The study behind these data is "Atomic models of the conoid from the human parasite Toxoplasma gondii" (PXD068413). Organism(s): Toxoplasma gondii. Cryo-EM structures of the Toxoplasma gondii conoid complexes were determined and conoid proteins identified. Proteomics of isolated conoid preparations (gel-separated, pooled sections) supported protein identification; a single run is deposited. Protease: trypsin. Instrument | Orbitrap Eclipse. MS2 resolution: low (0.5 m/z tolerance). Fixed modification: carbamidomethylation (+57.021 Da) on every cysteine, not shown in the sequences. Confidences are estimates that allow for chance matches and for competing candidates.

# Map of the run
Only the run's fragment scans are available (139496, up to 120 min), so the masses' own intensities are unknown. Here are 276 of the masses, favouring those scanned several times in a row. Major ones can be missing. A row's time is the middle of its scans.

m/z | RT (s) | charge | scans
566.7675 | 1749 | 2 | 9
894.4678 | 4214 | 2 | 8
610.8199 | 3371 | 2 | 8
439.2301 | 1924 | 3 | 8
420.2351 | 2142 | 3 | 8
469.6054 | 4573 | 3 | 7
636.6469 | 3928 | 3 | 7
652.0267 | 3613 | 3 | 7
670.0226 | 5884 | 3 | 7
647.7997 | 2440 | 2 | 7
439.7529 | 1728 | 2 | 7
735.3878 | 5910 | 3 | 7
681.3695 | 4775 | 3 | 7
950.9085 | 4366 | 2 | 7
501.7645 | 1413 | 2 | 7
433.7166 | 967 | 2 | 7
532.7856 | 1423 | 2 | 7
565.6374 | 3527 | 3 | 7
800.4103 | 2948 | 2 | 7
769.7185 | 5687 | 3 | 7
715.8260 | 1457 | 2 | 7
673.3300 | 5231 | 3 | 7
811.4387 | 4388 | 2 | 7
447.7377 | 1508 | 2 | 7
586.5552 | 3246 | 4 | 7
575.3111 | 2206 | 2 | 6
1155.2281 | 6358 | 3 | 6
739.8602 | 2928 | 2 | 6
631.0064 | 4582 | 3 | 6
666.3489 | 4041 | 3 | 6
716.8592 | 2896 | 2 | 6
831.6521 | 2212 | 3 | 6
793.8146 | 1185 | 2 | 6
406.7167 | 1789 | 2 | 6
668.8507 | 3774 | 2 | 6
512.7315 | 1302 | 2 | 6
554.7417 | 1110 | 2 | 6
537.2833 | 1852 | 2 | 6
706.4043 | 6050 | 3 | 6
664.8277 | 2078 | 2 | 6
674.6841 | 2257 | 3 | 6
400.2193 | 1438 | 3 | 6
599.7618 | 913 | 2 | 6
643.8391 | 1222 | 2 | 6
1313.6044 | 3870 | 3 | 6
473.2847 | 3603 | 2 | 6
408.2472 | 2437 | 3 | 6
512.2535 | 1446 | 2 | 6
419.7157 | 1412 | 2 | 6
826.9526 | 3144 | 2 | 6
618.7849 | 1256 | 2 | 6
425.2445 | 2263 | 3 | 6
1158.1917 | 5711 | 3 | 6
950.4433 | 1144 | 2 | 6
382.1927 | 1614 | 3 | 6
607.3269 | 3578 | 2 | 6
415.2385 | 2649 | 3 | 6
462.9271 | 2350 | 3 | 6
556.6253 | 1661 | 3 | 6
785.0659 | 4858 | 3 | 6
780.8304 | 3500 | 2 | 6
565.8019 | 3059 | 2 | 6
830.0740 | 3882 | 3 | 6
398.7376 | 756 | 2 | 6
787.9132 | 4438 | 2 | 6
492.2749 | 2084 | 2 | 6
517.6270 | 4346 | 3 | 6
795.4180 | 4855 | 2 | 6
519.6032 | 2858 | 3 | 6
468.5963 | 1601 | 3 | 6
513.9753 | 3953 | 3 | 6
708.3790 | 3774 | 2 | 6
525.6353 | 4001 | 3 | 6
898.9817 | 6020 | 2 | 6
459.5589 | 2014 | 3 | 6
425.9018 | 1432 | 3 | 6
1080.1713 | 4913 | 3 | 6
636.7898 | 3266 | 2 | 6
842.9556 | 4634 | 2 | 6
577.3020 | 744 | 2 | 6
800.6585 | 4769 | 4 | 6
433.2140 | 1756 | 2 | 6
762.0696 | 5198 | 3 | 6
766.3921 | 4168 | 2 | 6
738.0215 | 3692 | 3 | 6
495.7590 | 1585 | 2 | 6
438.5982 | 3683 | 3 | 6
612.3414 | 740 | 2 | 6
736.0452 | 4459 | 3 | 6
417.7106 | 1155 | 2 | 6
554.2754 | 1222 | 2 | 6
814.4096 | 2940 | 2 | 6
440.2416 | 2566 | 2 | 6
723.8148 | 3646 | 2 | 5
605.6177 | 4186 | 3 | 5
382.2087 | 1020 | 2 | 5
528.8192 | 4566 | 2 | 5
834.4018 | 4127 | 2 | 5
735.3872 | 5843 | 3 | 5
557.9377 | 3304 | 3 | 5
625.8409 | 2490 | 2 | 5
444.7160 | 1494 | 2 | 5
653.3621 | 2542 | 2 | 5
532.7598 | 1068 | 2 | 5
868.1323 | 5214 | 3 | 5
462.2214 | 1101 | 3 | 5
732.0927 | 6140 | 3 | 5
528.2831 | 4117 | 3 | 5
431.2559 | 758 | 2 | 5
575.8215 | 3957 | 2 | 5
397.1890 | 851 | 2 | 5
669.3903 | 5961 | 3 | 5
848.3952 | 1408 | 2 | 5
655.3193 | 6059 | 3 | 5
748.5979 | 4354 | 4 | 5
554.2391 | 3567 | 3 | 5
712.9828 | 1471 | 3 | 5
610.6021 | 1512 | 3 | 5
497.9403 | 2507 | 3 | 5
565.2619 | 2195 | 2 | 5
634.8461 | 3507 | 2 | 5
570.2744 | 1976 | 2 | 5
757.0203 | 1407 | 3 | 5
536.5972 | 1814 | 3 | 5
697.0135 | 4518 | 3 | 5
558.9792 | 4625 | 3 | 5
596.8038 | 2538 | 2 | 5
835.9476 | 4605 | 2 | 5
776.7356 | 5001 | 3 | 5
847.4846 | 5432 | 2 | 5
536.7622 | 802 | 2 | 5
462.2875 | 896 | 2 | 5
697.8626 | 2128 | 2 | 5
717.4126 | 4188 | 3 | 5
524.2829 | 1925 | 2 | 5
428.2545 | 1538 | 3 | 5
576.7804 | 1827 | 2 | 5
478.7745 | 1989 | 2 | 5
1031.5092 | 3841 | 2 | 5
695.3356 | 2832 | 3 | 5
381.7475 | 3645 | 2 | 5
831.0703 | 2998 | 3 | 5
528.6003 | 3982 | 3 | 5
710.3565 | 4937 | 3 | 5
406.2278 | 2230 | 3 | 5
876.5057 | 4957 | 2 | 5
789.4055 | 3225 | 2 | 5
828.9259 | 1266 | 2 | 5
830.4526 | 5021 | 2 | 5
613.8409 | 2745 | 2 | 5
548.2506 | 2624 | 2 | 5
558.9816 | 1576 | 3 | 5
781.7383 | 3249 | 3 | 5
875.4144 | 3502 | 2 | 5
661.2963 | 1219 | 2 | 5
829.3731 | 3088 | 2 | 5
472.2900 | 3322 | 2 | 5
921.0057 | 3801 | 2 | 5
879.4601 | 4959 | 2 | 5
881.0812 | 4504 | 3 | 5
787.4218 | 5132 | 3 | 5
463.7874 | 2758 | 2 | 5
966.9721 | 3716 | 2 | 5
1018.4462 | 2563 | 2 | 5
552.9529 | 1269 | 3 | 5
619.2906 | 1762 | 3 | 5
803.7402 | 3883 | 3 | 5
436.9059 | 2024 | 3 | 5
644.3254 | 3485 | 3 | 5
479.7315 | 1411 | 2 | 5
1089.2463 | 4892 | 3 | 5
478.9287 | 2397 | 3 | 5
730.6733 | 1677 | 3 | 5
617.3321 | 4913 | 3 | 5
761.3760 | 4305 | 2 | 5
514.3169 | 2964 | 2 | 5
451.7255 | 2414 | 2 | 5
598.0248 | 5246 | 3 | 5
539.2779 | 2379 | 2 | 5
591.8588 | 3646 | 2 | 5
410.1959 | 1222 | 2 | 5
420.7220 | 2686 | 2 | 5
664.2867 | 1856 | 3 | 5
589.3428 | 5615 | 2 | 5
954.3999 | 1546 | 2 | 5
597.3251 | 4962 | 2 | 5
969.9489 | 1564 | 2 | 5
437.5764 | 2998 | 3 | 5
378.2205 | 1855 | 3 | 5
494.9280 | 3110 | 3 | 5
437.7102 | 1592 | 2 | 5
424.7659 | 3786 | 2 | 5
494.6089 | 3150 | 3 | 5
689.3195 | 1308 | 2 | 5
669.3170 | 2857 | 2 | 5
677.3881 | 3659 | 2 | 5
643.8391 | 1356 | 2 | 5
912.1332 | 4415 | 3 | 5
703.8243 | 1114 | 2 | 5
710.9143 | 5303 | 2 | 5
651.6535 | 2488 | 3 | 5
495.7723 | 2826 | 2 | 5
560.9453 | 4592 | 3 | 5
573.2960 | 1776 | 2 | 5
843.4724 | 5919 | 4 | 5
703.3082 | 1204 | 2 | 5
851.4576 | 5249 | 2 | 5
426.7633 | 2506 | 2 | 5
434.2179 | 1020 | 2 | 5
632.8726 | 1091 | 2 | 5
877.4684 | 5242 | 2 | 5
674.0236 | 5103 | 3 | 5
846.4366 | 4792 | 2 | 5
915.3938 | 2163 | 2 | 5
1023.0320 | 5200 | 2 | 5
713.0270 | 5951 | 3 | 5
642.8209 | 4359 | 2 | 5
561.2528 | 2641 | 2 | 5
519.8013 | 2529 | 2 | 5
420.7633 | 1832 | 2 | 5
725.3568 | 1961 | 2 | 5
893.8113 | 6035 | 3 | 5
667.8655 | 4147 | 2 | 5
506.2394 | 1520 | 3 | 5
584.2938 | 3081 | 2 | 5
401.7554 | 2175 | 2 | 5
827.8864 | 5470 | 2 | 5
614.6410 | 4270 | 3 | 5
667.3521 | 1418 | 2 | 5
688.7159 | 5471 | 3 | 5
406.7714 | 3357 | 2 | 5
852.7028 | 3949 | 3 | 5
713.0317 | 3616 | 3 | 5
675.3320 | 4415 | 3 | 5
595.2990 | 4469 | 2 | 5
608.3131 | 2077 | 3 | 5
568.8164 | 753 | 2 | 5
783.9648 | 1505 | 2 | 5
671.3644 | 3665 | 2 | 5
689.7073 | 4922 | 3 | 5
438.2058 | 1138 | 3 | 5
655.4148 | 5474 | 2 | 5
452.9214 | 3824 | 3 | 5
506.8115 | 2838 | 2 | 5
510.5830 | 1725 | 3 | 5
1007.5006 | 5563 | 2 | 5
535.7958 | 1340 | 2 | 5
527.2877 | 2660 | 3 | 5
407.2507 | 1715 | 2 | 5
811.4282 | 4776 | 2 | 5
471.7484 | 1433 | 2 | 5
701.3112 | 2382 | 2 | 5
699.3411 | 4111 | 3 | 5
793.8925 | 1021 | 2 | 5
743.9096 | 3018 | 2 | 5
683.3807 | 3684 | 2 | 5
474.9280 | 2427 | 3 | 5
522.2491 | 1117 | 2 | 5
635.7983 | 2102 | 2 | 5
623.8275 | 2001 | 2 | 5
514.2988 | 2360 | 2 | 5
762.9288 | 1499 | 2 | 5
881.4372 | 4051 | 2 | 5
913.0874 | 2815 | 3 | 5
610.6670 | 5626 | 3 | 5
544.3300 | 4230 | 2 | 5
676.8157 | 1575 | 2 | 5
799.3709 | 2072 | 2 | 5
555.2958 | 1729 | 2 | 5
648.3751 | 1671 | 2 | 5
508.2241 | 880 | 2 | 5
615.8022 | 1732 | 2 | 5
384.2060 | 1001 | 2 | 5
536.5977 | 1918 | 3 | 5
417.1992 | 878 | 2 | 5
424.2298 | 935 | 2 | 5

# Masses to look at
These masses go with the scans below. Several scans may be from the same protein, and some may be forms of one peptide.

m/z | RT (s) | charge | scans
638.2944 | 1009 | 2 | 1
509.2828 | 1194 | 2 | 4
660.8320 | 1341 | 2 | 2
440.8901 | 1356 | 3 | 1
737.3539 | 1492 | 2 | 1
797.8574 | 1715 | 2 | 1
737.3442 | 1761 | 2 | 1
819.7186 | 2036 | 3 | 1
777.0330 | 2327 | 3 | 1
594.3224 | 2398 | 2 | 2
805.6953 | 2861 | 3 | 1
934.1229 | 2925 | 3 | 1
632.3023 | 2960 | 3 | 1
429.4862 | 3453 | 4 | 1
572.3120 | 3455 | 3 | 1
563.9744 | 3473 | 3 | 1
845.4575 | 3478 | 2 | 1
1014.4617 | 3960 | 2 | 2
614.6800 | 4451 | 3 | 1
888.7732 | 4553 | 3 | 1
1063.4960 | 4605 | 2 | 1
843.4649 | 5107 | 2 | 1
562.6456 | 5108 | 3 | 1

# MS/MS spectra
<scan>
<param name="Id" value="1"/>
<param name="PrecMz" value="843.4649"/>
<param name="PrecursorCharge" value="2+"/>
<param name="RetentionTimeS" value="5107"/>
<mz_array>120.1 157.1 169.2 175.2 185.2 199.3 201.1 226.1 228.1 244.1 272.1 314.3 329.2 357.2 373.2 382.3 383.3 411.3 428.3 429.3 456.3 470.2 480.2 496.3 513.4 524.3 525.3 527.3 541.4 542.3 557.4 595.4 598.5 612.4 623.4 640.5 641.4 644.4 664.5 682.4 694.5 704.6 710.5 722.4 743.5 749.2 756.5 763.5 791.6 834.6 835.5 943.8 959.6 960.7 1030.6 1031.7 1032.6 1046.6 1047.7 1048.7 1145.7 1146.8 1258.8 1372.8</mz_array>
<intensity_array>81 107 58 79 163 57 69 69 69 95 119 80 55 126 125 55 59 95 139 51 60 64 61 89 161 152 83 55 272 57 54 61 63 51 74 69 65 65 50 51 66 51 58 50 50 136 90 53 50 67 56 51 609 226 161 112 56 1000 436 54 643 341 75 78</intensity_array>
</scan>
Matches:
1) ALENLVSPASFALTPR (very high, 99%)
Source protein: Uncharacterized protein (TGRH88_061290, A0A7J6JWP8)
Annotation:
mz,ion
120.1,imm. F
157.1,y1-H2O or a2
175.2,y1
185.2,b2
272.1,y2
314.3,b3
373.2,y3
411.3,b4-NH3
428.3,b4
429.3,b4 isotope
513.4,a5
524.3,b5-NH3
541.4,b5
542.3,b5 isotope
557.4,y5
612.4,a6
623.4,b6-NH3
640.5,b6
704.6,y6
710.5,b7-NH3
791.6,y7
834.6,prec-H2O 2+
959.6,y9
960.7,y9 isotope
1046.6,y10
1047.7,y10 isotope
1145.7,y11
1146.8,y11 isotope
1258.8,y12
1372.8,y13

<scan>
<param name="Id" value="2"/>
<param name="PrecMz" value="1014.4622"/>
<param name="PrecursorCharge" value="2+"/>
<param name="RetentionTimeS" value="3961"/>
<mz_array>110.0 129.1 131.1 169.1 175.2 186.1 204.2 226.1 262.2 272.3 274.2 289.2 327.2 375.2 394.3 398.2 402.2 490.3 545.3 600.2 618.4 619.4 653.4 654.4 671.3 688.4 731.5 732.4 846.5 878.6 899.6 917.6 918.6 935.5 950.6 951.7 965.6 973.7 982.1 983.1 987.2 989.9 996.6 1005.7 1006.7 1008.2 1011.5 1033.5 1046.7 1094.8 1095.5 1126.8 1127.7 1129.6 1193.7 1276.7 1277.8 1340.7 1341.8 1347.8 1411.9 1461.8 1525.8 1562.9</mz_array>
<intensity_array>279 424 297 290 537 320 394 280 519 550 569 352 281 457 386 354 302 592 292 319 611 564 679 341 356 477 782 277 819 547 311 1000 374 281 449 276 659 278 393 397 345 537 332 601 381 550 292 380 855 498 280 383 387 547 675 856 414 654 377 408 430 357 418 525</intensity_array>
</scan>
Matches:
1) LCQTNAFM(+15.99)EADLQDISR (very high, 99%)
Source protein: Uncharacterized protein (TGRH88_061290, A0A7J6JWP8)
Annotation:
mz,ion
175.2,y1
262.2,y2
274.2,b2
375.2,y3
402.2,b3
490.3,y4
618.4,y5
688.4,b6
731.5,y6
732.4,y6 isotope
846.5,y7
917.6,y8
918.6,y8 isotope
1005.7,prec-H2O 2+
1046.7,y9
1193.7,y10
1340.7,y11
1341.8,y11 isotope
1525.8,y13

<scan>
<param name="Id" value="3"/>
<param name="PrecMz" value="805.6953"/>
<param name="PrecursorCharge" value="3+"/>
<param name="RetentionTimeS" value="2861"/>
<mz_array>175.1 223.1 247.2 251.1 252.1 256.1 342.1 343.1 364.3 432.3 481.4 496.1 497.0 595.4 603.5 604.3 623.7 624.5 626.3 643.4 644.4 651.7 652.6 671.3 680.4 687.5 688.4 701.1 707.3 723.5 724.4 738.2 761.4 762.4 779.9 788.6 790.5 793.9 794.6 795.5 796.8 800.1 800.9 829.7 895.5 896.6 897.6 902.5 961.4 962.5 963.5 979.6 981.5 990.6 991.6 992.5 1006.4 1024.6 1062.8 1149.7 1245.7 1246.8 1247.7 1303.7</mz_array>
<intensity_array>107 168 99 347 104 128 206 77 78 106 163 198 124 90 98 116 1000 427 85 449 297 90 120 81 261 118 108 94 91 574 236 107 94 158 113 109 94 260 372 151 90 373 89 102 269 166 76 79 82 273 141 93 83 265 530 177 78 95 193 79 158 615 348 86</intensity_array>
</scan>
Matches:
1) QYEETRGDPEDAETAGAYLSGR (very high, 99%)
Source protein: Uncharacterized protein (TGRH88_061290, A0A7J6JWP8)
Annotation:
mz,ion
175.1,y1
432.3,y4
595.4,y5
603.5,b10 2+
687.5,b12-H2O 2+
723.5,y7
724.4,y7 isotope
790.5,b6-NH3
794.6,y8
795.5,y8 isotope
800.1,prec-H2O 3+
895.5,y9
896.6,y9 isotope
961.4,b8-H2O
962.5,b8-NH3
963.5,b8-NH3 isotope
979.6,b8
1006.4,y10-H2O
1024.6,y10
1062.8,y20 2+

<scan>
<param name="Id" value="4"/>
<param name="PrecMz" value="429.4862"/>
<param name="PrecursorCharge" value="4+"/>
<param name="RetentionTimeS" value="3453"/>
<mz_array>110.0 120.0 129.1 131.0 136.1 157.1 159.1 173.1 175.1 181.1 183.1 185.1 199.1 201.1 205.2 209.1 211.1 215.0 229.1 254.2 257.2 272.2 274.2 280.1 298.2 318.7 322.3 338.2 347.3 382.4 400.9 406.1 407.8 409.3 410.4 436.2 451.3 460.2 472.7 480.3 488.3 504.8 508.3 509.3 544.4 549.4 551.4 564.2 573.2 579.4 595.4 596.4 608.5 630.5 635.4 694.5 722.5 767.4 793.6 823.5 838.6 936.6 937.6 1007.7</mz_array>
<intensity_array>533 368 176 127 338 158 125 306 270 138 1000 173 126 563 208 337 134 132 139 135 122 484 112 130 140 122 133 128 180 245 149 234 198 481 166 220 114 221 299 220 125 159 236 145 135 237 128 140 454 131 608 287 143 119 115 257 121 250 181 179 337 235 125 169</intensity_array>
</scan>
Matches:
1) EVASLAHALEVSVHPR (very high, 99%)
Source protein: Uncharacterized protein (TGRH88_061290, A0A7J6JWP8)
Annotation:
mz,ion
110.0,imm. H
157.1,y1-H2O
175.1,y1
201.1,a2
205.2,y3 2+
211.1,b2-H2O
229.1,b2
254.2,y2-H2O
272.2,y2
298.2,y5 2+
409.3,y3
410.4,y3 isotope
508.3,y4
573.2,y10 2+
595.4,y5
596.4,y5 isotope
608.5,y11 2+
694.5,y6
722.5,b14 2+
793.6,y15 2+
823.5,y7
936.6,y8
937.6,y8 isotope
1007.7,y9

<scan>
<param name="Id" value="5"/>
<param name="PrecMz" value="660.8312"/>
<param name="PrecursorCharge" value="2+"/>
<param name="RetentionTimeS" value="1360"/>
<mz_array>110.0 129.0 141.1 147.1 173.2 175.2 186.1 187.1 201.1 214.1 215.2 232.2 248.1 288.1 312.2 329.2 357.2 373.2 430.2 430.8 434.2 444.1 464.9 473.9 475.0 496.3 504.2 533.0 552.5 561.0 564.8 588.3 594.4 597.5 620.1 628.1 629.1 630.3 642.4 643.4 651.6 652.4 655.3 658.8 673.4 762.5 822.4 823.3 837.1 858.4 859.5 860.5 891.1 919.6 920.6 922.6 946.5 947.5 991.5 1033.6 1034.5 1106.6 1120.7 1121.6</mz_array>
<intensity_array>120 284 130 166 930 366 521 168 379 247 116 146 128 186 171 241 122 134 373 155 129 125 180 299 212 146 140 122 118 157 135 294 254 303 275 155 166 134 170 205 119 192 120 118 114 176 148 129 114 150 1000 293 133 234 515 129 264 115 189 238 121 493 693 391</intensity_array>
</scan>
Matches:
1) SISSSPSSLYHR (very high, 99%)
Source protein: Uncharacterized protein (TGRH88_061290, A0A7J6JWP8)
Annotation:
mz,ion
110.0,imm. H
173.2,a2
175.2,y1
201.1,b2
288.1,b3
312.2,y2
357.2,b4-H2O
430.2,y7 2+
434.2,a5
444.1,b5-H2O
473.9,y8 2+
561.0,y10 2+
588.3,y4
762.5,y6
859.5,y7
860.5,y7 isotope
946.5,y8
947.5,y8 isotope
991.5,b10-H2O
1033.6,y9
1034.5,y9 isotope
1120.7,y10
1121.6,y10 isotope

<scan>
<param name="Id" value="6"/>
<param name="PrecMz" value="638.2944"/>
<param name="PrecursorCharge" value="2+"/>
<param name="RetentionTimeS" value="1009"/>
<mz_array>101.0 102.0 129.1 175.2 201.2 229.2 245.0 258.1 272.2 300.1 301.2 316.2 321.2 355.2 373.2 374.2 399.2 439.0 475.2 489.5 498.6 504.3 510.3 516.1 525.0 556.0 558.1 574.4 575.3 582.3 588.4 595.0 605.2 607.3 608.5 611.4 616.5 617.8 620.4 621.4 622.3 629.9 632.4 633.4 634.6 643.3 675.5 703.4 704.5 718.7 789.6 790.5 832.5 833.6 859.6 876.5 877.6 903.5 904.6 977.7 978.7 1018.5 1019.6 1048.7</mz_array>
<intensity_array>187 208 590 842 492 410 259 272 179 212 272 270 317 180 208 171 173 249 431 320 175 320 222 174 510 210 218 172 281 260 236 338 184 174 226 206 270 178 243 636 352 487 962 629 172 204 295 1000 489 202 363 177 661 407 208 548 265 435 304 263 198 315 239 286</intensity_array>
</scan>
Matches:
1) GAEDAEAGATVER (very high, 99%)
Source protein: Uncharacterized protein (TGRH88_061290, A0A7J6JWP8)
Annotation:
mz,ion
101.0,a2
129.1,b2
175.2,y1
258.1,b3
355.2,b4-H2O
373.2,b4
504.3,y4
574.4,y11 2+
575.3,y5
632.4,y6
703.4,y7
704.5,y7 isotope
832.5,y8
833.6,y8 isotope
903.5,y9
904.6,y9 isotope
1018.5,y10
1019.6,y10 isotope

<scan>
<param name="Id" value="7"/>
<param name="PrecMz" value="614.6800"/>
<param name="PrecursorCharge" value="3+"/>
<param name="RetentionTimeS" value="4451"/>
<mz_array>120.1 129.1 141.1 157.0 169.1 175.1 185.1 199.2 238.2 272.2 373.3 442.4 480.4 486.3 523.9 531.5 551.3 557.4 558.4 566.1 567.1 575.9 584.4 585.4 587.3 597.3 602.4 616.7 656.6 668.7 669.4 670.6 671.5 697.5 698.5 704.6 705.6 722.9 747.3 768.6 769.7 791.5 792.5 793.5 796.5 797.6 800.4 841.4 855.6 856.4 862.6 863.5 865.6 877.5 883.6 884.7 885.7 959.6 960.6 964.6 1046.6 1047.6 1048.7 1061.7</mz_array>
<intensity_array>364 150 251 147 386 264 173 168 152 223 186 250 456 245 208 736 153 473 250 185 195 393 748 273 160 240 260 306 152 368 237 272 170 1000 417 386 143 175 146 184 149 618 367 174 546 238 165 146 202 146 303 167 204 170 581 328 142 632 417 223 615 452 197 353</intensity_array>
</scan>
Compared with scan 1, the neutral mass is about 156.10 Da heavier. The peaks in common include scan 1's y1, y2, y3, y5, y6, y7, y9 and y10. Moved by the same mass: scan 1's b4 to 584.4 (b5 here), b5 to 697.5 (b6 here), b6 to 796.5 (b7 here).
Matches:
1) RALENLVSPASFALTPR (very high, 99%)
Source protein: Uncharacterized protein (TGRH88_061290, A0A7J6JWP8)
Annotation:
mz,ion
120.1,imm. F
129.1,a1
175.1,y1
272.2,y2
373.3,y3
442.4,b8 2+
480.4,y9 2+
486.3,y4
523.9,y10 2+
557.4,y5
584.4,b5
585.4,b5 isotope
697.5,b6
698.5,b6 isotope
704.6,y6
705.6,y6 isotope
768.6,a7
791.5,y7
792.5,y7 isotope
796.5,b7
797.6,b7 isotope
862.6,y8
863.5,y8 isotope
865.6,b8-H2O
883.6,b8
884.7,b8 isotope
959.6,y9
960.6,y9 isotope
1046.6,y10
1047.6,y10 isotope

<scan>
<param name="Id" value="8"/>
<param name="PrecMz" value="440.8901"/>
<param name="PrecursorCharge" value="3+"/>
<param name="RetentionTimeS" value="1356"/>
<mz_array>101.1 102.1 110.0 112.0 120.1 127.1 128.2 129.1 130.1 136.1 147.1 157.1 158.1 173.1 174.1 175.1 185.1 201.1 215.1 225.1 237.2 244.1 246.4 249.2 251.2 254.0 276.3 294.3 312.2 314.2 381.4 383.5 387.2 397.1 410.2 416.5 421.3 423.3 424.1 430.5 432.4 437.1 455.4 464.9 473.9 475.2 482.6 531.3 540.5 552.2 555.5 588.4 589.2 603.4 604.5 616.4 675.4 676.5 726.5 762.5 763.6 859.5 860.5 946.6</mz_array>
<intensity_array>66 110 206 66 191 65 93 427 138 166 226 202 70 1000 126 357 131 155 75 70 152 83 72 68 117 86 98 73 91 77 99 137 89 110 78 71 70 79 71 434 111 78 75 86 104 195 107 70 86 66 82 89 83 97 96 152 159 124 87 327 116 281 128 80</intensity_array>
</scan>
The same neutral mass as scan 5, at another charge and at about the same time. The peaks in common include that scan's y1, y2, y4, y6, y7, y7 2+, y8 and y8 2+.
Matches:
1) SISSSPSSLYHR (very high, 99%)
Source protein: Uncharacterized protein (TGRH88_061290, A0A7J6JWP8)
Annotation:
mz,ion
101.1,b2 2+
110.0,imm. H
136.1,imm. Y
173.1,a2
175.1,y1
201.1,b2
312.2,y2
421.3,y7-H2O 2+
430.5,y7 2+
464.9,y8-H2O 2+
473.9,y8 2+
475.2,y3
588.4,y4
675.4,y5
762.5,y6
763.6,y6 isotope
859.5,y7
860.5,y7 isotope
946.6,y8

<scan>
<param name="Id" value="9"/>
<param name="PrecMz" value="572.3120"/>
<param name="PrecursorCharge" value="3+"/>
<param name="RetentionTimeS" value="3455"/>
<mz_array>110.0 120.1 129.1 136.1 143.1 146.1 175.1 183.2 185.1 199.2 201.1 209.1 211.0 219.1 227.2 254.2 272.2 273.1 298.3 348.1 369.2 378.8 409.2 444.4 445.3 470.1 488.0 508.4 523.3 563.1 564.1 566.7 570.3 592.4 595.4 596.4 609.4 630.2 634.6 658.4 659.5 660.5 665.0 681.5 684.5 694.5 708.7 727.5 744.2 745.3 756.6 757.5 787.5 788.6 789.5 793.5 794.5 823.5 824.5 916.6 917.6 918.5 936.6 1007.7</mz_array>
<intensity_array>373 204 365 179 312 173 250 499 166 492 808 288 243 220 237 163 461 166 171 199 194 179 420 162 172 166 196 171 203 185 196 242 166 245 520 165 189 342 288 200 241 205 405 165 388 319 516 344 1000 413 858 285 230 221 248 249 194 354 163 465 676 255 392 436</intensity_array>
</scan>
Same neutral mass as scan 4, in a different charge state and at about the same time. Recurring here: that scan's y4, y5, y5 2+, y6, y7, y8, y9 and y15 2+.
Matches:
1) EVASLAHALEVSVHPR (very high, 99%)
Source protein: Uncharacterized protein (TGRH88_061290, A0A7J6JWP8)
Annotation:
mz,ion
110.0,imm. H
175.1,y1
201.1,a2
254.2,y2-H2O
272.2,y2
298.3,y5 2+
369.2,b4-H2O
409.2,y3
508.4,y4
566.7,prec-H2O 3+
595.4,y5
596.4,y5 isotope
665.0,y12 2+
694.5,y6
708.7,y13 2+
744.2,y14 2+
793.5,y15 2+
823.5,y7
824.5,y7 isotope
936.6,y8
1007.7,y9

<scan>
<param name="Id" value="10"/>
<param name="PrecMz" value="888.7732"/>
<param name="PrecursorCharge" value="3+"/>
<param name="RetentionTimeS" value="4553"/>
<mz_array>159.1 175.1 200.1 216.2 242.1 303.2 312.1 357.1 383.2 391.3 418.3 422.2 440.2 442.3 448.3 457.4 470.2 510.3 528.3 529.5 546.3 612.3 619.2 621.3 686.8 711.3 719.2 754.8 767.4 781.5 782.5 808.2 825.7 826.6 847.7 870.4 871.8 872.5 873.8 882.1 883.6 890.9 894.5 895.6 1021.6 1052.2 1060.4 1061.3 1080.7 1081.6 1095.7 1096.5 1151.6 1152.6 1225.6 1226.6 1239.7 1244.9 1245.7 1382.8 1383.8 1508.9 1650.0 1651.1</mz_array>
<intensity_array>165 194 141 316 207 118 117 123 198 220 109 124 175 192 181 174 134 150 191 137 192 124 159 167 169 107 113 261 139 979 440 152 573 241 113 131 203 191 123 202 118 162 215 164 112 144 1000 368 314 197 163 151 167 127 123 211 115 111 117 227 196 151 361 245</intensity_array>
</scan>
Matches:
1) SQSTAAPSGDLPGLGSSAWLPTEAAHR (very high, 99%)
Source protein: Uncharacterized protein (TGRH88_061290, A0A7J6JWP8)
Annotation:
mz,ion
159.1,imm. W
175.1,y1
216.2,b2
303.2,b3
312.1,y2
383.2,y3
391.3,y7 2+
457.4,b5-H2O
528.3,b6-H2O
546.3,b6
754.8,y23 3+
781.5,y7
782.5,y7 isotope
825.7,y16 2+
882.1,y17 2+
894.5,y8
1060.4,y21 2+
1080.7,y9
1081.6,y9 isotope
1095.7,y22 2+
1151.6,y10
1152.6,y10 isotope
1245.7,b26 2+
1382.8,y13
1383.8,y13 isotope
1650.0,y16
1651.1,y16 isotope

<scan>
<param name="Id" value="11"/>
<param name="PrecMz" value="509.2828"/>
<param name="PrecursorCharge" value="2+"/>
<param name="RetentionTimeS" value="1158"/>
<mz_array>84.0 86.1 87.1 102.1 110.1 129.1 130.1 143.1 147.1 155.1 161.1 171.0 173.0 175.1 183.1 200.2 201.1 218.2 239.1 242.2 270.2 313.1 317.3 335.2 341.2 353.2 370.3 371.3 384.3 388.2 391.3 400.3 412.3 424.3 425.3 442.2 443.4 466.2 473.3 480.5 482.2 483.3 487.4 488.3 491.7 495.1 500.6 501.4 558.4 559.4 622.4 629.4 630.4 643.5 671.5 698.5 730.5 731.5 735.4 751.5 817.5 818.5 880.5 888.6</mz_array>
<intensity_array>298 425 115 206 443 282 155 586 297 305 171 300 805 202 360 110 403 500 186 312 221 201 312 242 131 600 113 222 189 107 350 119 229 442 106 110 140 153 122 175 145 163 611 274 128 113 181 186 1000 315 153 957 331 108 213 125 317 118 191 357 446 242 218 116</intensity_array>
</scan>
Matches:
1) EASTAAGLVAK (very high, 99%)
Source protein: Uncharacterized protein (TGRH88_061290, A0A7J6JWP8)
Annotation:
mz,ion
86.1,imm. L/I
102.1,a1
129.1,y1-H2O
147.1,y1
173.0,a2
183.1,b2-H2O
200.2,y2-H2O
201.1,b2
218.2,y2
270.2,b3-H2O
317.3,y3
371.3,b4-H2O
412.3,y4-H2O
442.2,b5-H2O
487.4,y5
488.3,y5 isotope
500.6,prec-H2O 2+
558.4,y6
559.4,y6 isotope
629.4,y7
630.4,y7 isotope
730.5,y8
731.5,y8 isotope
817.5,y9
818.5,y9 isotope
888.6,y10

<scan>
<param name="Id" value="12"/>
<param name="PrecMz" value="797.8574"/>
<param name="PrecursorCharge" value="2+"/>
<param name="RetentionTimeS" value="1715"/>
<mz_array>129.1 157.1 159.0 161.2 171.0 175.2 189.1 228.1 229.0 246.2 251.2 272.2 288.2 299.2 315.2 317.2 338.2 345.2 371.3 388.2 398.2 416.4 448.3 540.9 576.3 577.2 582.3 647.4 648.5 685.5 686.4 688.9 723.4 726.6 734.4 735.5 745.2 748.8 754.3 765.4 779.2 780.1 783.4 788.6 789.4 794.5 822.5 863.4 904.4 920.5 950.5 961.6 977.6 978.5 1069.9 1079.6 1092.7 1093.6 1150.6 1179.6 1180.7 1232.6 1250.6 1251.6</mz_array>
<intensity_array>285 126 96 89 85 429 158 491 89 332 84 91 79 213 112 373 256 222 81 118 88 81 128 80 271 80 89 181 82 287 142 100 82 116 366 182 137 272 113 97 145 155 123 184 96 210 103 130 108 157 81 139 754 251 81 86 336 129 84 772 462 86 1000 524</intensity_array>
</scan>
Matches:
1) STGVASDGGESAGASWR (very high, 99%)
Source protein: Uncharacterized protein (TGRH88_061290, A0A7J6JWP8)
Annotation:
mz,ion
159.0,imm. W
161.2,a2
175.2,y1
189.1,b2
228.1,b3-H2O
246.2,b3
317.2,a4
345.2,b4
398.2,b5-H2O
416.4,b5
448.3,y3
576.3,y5
577.2,y5 isotope
647.4,y6
648.5,y6 isotope
734.4,y7
735.5,y7 isotope
863.4,y8
920.5,y9
977.6,y10
978.5,y10 isotope
1092.7,y11
1093.6,y11 isotope
1179.6,y12
1180.7,y12 isotope
1232.6,y13-H2O
1250.6,y13
1251.6,y13 isotope

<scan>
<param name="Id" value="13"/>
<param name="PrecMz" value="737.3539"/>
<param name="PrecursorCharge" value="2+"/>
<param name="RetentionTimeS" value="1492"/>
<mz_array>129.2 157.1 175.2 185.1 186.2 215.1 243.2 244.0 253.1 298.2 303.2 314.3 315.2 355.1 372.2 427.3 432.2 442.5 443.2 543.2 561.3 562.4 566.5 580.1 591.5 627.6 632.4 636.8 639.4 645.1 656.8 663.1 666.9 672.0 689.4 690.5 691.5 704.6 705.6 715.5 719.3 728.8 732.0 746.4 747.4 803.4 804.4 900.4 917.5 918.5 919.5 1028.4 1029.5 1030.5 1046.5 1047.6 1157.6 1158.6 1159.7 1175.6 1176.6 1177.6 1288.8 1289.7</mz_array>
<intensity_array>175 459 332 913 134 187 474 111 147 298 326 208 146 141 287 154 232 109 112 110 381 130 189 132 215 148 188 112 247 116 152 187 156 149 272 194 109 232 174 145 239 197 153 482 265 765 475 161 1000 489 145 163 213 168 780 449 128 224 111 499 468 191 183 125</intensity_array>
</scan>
Matches:
1) LALEENGGGAEEQR at M+1 (very high, 99%)
Source protein: Uncharacterized protein (TGRH88_061290, A0A7J6JWP8)
Annotation:
mz,ion
157.1,a2
175.2,y1
185.1,b2
298.2,b3
303.2,y2
427.3,b4
432.2,y3
561.3,y4
562.4,y4 isotope
632.4,y5
645.1,y12 2+
689.4,y6
746.4,y7
747.4,y7 isotope
803.4,y8
804.4,y8 isotope
900.4,y9-NH3
917.5,y9
918.5,y9 isotope
1046.5,y10
1047.6,y10 isotope
1175.6,y11
1176.6,y11 isotope

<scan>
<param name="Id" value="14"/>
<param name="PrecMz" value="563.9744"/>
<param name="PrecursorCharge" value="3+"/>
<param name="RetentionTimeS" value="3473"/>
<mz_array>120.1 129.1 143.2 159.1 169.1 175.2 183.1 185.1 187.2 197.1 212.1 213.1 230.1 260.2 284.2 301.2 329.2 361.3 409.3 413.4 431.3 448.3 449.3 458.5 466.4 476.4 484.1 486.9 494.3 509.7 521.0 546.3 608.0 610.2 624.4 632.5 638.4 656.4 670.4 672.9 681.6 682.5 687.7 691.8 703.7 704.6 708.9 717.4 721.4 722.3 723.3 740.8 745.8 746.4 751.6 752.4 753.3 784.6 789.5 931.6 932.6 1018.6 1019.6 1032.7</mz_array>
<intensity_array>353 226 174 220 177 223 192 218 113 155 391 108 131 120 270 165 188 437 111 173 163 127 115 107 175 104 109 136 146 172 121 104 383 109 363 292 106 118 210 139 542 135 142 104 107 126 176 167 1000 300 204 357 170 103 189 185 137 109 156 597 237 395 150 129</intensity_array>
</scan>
Matches:
1) GTAVFPVSPLPGSAPHR (very high, 99%)
Source protein: Uncharacterized protein (TGRH88_061290, A0A7J6JWP8)
Annotation:
mz,ion
120.1,imm. F
159.1,b2
175.2,y1
212.1,b3-H2O
230.1,b3
284.2,y5 2+
301.2,a4
329.2,b4
361.3,y7 2+
409.3,y3
466.4,y9 2+
476.4,b5 or b10-H2O 2+
608.0,y12 2+
624.4,y6
632.5,b14-H2O 2+
681.6,y13 2+
721.4,y7
722.3,y7 isotope
931.6,y9
932.6,y9 isotope
1018.6,y10
1019.6,y10 isotope

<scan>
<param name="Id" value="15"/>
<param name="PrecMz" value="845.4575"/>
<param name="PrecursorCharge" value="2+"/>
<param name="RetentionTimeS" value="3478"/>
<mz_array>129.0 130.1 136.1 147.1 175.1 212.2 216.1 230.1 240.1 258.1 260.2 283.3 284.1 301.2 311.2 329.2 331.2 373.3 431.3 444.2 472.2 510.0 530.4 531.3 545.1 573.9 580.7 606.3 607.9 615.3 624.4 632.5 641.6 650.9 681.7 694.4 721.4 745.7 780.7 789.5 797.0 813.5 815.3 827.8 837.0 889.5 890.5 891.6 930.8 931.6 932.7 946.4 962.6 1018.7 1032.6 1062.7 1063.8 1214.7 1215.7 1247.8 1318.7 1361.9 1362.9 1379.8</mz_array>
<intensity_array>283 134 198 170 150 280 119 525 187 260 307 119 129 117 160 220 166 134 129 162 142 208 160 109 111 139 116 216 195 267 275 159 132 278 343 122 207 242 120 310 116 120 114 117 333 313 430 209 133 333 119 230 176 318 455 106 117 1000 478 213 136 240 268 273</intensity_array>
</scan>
The same neutral mass as scan 14, at another charge and at about the same time. Recurring here: scan 14's b4, y1, y6, y7, y9, y10, y12 2+ and y13 2+.
Matches:
1) GTAVFPVSPLPGSAPHR (very high, 98%)
Source protein: Uncharacterized protein (TGRH88_061290, A0A7J6JWP8)
Annotation:
mz,ion
175.1,y1
212.2,b3-H2O
230.1,b3
301.2,a4
311.2,b4-H2O
329.2,b4
510.0,y10 2+
607.9,y12 2+
624.4,y6
681.7,y13 2+
721.4,y7
837.0,prec-H2O 2+
931.6,y9
932.7,y9 isotope
1018.7,y10
1214.7,y12
1215.7,y12 isotope
1361.9,y13

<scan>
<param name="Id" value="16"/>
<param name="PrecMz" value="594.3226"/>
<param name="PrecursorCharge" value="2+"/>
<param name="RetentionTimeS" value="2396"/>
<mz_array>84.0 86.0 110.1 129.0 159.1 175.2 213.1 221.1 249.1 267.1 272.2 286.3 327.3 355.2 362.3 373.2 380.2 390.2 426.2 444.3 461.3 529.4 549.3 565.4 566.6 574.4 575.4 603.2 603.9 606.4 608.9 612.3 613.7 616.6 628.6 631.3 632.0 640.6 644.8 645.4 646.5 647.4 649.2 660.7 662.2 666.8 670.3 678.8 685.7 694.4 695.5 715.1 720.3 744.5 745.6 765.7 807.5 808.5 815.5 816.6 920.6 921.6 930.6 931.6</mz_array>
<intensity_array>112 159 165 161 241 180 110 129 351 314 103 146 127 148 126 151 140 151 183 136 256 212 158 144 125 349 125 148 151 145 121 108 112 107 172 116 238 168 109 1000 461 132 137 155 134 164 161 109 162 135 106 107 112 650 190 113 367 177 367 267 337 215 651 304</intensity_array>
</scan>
Matches:
1) TGVDAVALASQR (very high, 99%)
Source protein: Uncharacterized protein (TGRH88_061290, A0A7J6JWP8)
Annotation:
mz,ion
159.1,b2
175.2,y1
355.2,b4-H2O
373.2,b4
390.2,y3
426.2,b5-H2O
444.3,b5 or y4-NH3
461.3,y4
574.4,y5
575.4,y5 isotope
645.4,y6
646.5,y6 isotope
744.5,y7
745.6,y7 isotope
815.5,y8
930.6,y9
931.6,y9 isotope

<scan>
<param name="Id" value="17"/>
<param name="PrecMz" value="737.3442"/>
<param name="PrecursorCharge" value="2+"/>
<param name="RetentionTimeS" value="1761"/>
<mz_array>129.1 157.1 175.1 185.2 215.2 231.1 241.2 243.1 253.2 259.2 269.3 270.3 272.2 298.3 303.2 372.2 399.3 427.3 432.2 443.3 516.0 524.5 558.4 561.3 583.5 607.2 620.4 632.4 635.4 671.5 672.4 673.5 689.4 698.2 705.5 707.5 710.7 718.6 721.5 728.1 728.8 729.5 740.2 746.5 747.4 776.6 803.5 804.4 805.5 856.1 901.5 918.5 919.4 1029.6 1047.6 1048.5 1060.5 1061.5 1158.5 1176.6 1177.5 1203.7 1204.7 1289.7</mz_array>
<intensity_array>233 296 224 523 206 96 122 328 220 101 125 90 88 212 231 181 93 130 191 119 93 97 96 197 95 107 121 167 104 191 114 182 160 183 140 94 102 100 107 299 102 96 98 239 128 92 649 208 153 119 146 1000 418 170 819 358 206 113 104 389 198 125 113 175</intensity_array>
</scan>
Matches:
1) LALEEN(+0.98)GGGAEEQR (very high, 98%)
Source protein: Uncharacterized protein (TGRH88_061290, A0A7J6JWP8)
Annotation:
mz,ion
157.1,a2 or y1-H2O
175.1,y1
185.2,b2
298.3,b3
303.2,y2
399.3,a4
427.3,b4
432.2,y3
524.5,y10 2+
561.3,y4
632.4,y5
689.4,y6
746.5,y7
747.4,y7 isotope
803.5,y8
804.4,y8 isotope
918.5,y9
919.4,y9 isotope
1047.6,y10
1048.5,y10 isotope
1158.5,y11-H2O
1176.6,y11
1177.5,y11 isotope
1289.7,y12

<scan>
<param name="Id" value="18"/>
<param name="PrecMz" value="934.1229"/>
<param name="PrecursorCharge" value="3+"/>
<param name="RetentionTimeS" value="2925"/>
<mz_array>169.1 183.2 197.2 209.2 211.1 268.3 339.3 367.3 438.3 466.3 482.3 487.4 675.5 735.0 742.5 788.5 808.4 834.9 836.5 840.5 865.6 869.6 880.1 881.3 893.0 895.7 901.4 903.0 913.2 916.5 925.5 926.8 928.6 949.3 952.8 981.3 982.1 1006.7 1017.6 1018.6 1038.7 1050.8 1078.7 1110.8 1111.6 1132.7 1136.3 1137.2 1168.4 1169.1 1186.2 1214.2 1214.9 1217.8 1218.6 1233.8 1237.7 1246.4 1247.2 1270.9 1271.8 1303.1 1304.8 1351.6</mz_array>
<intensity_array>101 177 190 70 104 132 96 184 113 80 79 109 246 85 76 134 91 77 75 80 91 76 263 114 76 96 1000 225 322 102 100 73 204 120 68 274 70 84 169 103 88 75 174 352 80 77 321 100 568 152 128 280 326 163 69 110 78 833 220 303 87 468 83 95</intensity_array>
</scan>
Matches:
1) VPLGVDGSDGRPM(+15.99)QAATDTQLTSPSAGR (very high, 99%)
Source protein: Uncharacterized protein (TGRH88_061290, A0A7J6JWP8)
Annotation:
mz,ion
169.1,a2
197.2,b2
339.3,a4
367.3,b4
466.3,b5
487.4,y5
675.5,y7
788.5,y8
834.9,b17 2+
840.5,b9
865.6,y17-H2O 2+
901.4,y27 3+
916.5,y9
952.8,y18 2+
981.3,y19 2+
1017.6,y10
1018.6,y10 isotope
1038.7,y20 2+
1110.8,y22 2+
1168.4,y23 2+
1217.8,y24 2+
1233.8,y12
1246.4,y25 2+
1303.1,y26 2+
1304.8,y13 or b27-H2O 2+
1351.6,y27 2+

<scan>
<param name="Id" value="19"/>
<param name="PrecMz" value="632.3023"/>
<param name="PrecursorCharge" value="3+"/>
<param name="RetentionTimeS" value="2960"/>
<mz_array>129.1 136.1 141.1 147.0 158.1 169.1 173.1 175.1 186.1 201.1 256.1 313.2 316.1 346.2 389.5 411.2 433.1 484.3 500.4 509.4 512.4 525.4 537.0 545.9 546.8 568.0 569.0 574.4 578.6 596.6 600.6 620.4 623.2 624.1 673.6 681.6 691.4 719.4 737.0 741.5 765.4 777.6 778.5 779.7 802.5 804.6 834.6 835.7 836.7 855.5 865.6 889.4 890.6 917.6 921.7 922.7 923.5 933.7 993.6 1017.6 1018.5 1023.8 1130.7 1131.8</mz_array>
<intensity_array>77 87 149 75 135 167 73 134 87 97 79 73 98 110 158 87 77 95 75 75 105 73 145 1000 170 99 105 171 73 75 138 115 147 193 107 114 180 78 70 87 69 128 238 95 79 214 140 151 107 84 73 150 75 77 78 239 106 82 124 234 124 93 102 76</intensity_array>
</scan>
Matches:
1) NATDEAYIQSEVYVHR (very high, 99%)
Source protein: Uncharacterized protein (TGRH88_061290, A0A7J6JWP8)
Annotation:
mz,ion
136.1,imm. Y
158.1,a2 or y1-NH3
169.1,b2-NH3
175.1,y1
186.1,b2
411.2,y3
500.4,y8-H2O 2+
509.4,y8 2+
574.4,y4
673.6,y5
765.4,b7
802.5,y6
855.5,y14 2+
889.4,y7
890.6,y7 isotope
1017.6,y8
1018.5,y8 isotope
1130.7,y9
1131.8,y9 isotope

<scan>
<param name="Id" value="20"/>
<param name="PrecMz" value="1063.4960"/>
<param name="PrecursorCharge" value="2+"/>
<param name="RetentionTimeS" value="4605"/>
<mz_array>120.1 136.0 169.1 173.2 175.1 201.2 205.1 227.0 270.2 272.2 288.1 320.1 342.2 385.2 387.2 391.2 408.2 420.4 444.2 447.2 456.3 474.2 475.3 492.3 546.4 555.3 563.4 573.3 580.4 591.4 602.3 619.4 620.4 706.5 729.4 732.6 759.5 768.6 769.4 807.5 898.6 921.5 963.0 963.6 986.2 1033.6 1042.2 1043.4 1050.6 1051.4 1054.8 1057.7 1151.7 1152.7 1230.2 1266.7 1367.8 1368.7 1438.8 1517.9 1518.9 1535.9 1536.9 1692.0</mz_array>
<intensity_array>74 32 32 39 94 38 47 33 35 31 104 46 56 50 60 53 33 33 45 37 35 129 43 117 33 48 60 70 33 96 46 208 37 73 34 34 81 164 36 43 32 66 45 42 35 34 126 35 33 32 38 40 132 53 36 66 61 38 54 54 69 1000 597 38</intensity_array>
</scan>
Matches:
1) TADFGVPATDTENTSPLSFR (high, 90%)
Source protein: Uncharacterized protein (TGRH88_061290, A0A7J6JWP8)
Annotation:
mz,ion
120.1,imm. F
173.2,b2
175.1,y1
270.2,b3-H2O
288.1,b3
474.2,b5-H2O
492.3,b5
563.4,a6
573.3,b6-H2O
591.4,b6
602.3,y5-NH3
619.4,y5
620.4,y5 isotope
706.5,y6
759.5,b8
768.6,y14 2+
807.5,y7
921.5,y8
1033.6,y9-NH3
1050.6,y9
1151.7,y10
1152.7,y10 isotope
1266.7,y11
1367.8,y12
1368.7,y12 isotope
1438.8,y13
1517.9,y14-H2O
1518.9,y14-NH3
1535.9,y14
1536.9,y14 isotope
1692.0,y16

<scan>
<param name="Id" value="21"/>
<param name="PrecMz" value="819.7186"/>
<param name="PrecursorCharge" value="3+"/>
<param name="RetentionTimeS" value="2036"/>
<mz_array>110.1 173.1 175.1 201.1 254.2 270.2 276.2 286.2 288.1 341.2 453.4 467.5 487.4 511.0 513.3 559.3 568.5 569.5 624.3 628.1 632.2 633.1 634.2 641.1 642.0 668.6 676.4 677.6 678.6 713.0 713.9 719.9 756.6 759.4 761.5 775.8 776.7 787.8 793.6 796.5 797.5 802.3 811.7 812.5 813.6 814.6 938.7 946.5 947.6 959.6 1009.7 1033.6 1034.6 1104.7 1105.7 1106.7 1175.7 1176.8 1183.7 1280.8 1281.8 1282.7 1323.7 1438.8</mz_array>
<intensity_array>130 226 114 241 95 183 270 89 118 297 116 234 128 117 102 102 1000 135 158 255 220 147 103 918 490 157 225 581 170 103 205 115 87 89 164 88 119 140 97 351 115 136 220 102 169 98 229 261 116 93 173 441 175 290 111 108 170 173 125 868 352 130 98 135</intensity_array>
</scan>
Matches:
1) LRDQPADHSDFAASGQELQDTR (very high, 99%)
Source protein: Uncharacterized protein (TGRH88_061290, A0A7J6JWP8)
Annotation:
mz,ion
110.1,imm. H
175.1,y1
270.2,b2
276.2,y2
467.5,b8 2+
511.0,b9 2+
513.3,b4
568.5,b10 2+
668.6,b12-H2O 2+
677.6,b12 2+
713.0,b13 2+
756.6,b14 2+
761.5,y6
796.5,b7
797.5,b7 isotope
946.5,y8
947.6,y8 isotope
1033.6,y9
1034.6,y9 isotope
1104.7,y10
1105.7,y10 isotope
1175.7,y11

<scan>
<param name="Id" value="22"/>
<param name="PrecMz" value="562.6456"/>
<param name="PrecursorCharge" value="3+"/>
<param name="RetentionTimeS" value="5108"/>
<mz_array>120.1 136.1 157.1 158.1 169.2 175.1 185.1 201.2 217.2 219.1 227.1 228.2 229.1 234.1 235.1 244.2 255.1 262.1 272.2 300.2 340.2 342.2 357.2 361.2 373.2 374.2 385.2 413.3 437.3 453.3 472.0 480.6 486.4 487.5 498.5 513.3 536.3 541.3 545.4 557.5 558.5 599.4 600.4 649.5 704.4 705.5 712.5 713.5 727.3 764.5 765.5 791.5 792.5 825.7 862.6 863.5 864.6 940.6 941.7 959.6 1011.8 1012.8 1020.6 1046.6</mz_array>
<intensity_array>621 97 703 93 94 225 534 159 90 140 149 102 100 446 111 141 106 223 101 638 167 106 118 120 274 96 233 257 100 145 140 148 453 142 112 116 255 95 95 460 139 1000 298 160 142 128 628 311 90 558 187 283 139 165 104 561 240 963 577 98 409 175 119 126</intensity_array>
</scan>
Same neutral mass as scan 1, at another charge and at about the same time. The peaks in common include scan 1's y1, y2, y3, y5, y6, y7, y9 and y10.
Matches:
1) ALENLVSPASFALTPR (very high, 99%)
Source protein: Uncharacterized protein (TGRH88_061290, A0A7J6JWP8)
Annotation:
mz,ion
120.1,imm. F
157.1,y1-H2O or a2
175.1,y1
185.1,b2
272.2,y2
373.2,y3
374.2,y3 isotope
480.6,y9 2+
486.4,y4
487.5,y4 isotope
513.3,a5
541.3,b5
557.5,y5
558.5,y5 isotope
704.4,y6
791.5,y7
792.5,y7 isotope
862.6,y8
959.6,y9
1046.6,y10

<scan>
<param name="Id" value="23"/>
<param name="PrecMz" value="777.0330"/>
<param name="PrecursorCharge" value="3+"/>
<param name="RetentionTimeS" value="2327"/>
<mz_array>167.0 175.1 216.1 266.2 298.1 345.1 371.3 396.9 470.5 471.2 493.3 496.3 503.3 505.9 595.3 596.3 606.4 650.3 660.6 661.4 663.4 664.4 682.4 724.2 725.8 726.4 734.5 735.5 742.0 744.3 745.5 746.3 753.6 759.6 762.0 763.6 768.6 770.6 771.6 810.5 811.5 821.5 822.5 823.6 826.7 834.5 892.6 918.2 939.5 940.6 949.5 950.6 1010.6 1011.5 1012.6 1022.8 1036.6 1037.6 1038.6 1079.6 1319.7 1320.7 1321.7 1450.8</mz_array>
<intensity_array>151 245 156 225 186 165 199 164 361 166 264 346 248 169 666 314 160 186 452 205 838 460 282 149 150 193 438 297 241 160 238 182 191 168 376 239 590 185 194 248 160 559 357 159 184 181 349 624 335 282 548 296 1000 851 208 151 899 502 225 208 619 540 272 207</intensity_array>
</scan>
Matches:
1) HSEAAVSQEAPSVSGASAGLACSR (very high, 99%)
Source protein: Uncharacterized protein (TGRH88_061290, A0A7J6JWP8)
Annotation:
mz,ion
175.1,y1
298.1,b6 2+
470.5,b9 2+
493.3,y4
496.3,b5
505.9,b10 2+
595.3,b6
596.3,b6 isotope
606.4,y5
660.6,y14 2+
663.4,y6
664.4,y6 isotope
682.4,b7
734.5,y7
810.5,b8
811.5,b8 isotope
821.5,y8
822.5,y8 isotope
892.6,y9
939.5,b9
949.5,y10
950.6,y10 isotope
1010.6,b10
1036.6,y11
1037.6,y11 isotope
1079.6,a11
1319.7,y14
1320.7,y14 isotope

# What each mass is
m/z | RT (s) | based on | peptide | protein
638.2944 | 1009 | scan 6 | GAEDAEAGATVER | Uncharacterized protein (A0A7J6JWP8)
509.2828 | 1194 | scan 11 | EASTAAGLVAK | Uncharacterized protein (A0A7J6JWP8)
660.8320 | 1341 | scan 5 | SISSSPSSLYHR | Uncharacterized protein (A0A7J6JWP8)
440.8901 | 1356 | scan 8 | SISSSPSSLYHR | Uncharacterized protein (A0A7J6JWP8)
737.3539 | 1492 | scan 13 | LALEENGGGAEEQR at M+1 | Uncharacterized protein (A0A7J6JWP8)
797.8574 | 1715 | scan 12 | STGVASDGGESAGASWR | Uncharacterized protein (A0A7J6JWP8)
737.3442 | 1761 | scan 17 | LALEEN(+0.98)GGGAEEQR | Uncharacterized protein (A0A7J6JWP8)
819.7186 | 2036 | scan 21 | LRDQPADHSDFAASGQELQDTR | Uncharacterized protein (A0A7J6JWP8)
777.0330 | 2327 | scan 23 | HSEAAVSQEAPSVSGASAGLACSR | Uncharacterized protein (A0A7J6JWP8)
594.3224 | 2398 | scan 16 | TGVDAVALASQR | Uncharacterized protein (A0A7J6JWP8)
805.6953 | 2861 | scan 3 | QYEETRGDPEDAETAGAYLSGR | Uncharacterized protein (A0A7J6JWP8)
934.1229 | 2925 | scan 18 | VPLGVDGSDGRPM(+15.99)QAATDTQLTSPSAGR | Uncharacterized protein (A0A7J6JWP8)
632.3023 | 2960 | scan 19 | NATDEAYIQSEVYVHR | Uncharacterized protein (A0A7J6JWP8)
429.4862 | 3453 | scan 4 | EVASLAHALEVSVHPR | Uncharacterized protein (A0A7J6JWP8)
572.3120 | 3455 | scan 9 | EVASLAHALEVSVHPR | Uncharacterized protein (A0A7J6JWP8)
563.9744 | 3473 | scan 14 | GTAVFPVSPLPGSAPHR | Uncharacterized protein (A0A7J6JWP8)
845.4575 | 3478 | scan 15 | GTAVFPVSPLPGSAPHR | Uncharacterized protein (A0A7J6JWP8)
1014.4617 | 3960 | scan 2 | LCQTNAFM(+15.99)EADLQDISR | Uncharacterized protein (A0A7J6JWP8)
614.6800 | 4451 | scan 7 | RALENLVSPASFALTPR | Uncharacterized protein (A0A7J6JWP8)
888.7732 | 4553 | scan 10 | SQSTAAPSGDLPGLGSSAWLPTEAAHR | Uncharacterized protein (A0A7J6JWP8)
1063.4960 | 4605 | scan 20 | TADFGVPATDTENTSPLSFR | Uncharacterized protein (A0A7J6JWP8)
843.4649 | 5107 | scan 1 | ALENLVSPASFALTPR | Uncharacterized protein (A0A7J6JWP8)
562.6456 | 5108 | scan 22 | ALENLVSPASFALTPR | Uncharacterized protein (A0A7J6JWP8)

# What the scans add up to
- Scans 1, 2, 3, 4, 5, 6, 7, 8, 9, 10, 11, 12, 13, 14, 15, 16, 17, 18, 19, 20, 21, 22 and 23: 18 peptides of Uncharacterized protein (TGRH88_061290, A0A7J6JWP8). These scans cover residues 839-865, 915-938, 1039-1058, 1064-1075, 1146-1167, 1217-1233, 1244-1265, 1470-1486, 1581-1608, 1638-1650, 1657-1670, 1694-1709, 1738-1748, 1845-1861, 1907-1922, 2028-2039 and 2086-2102 of its 2660 residues.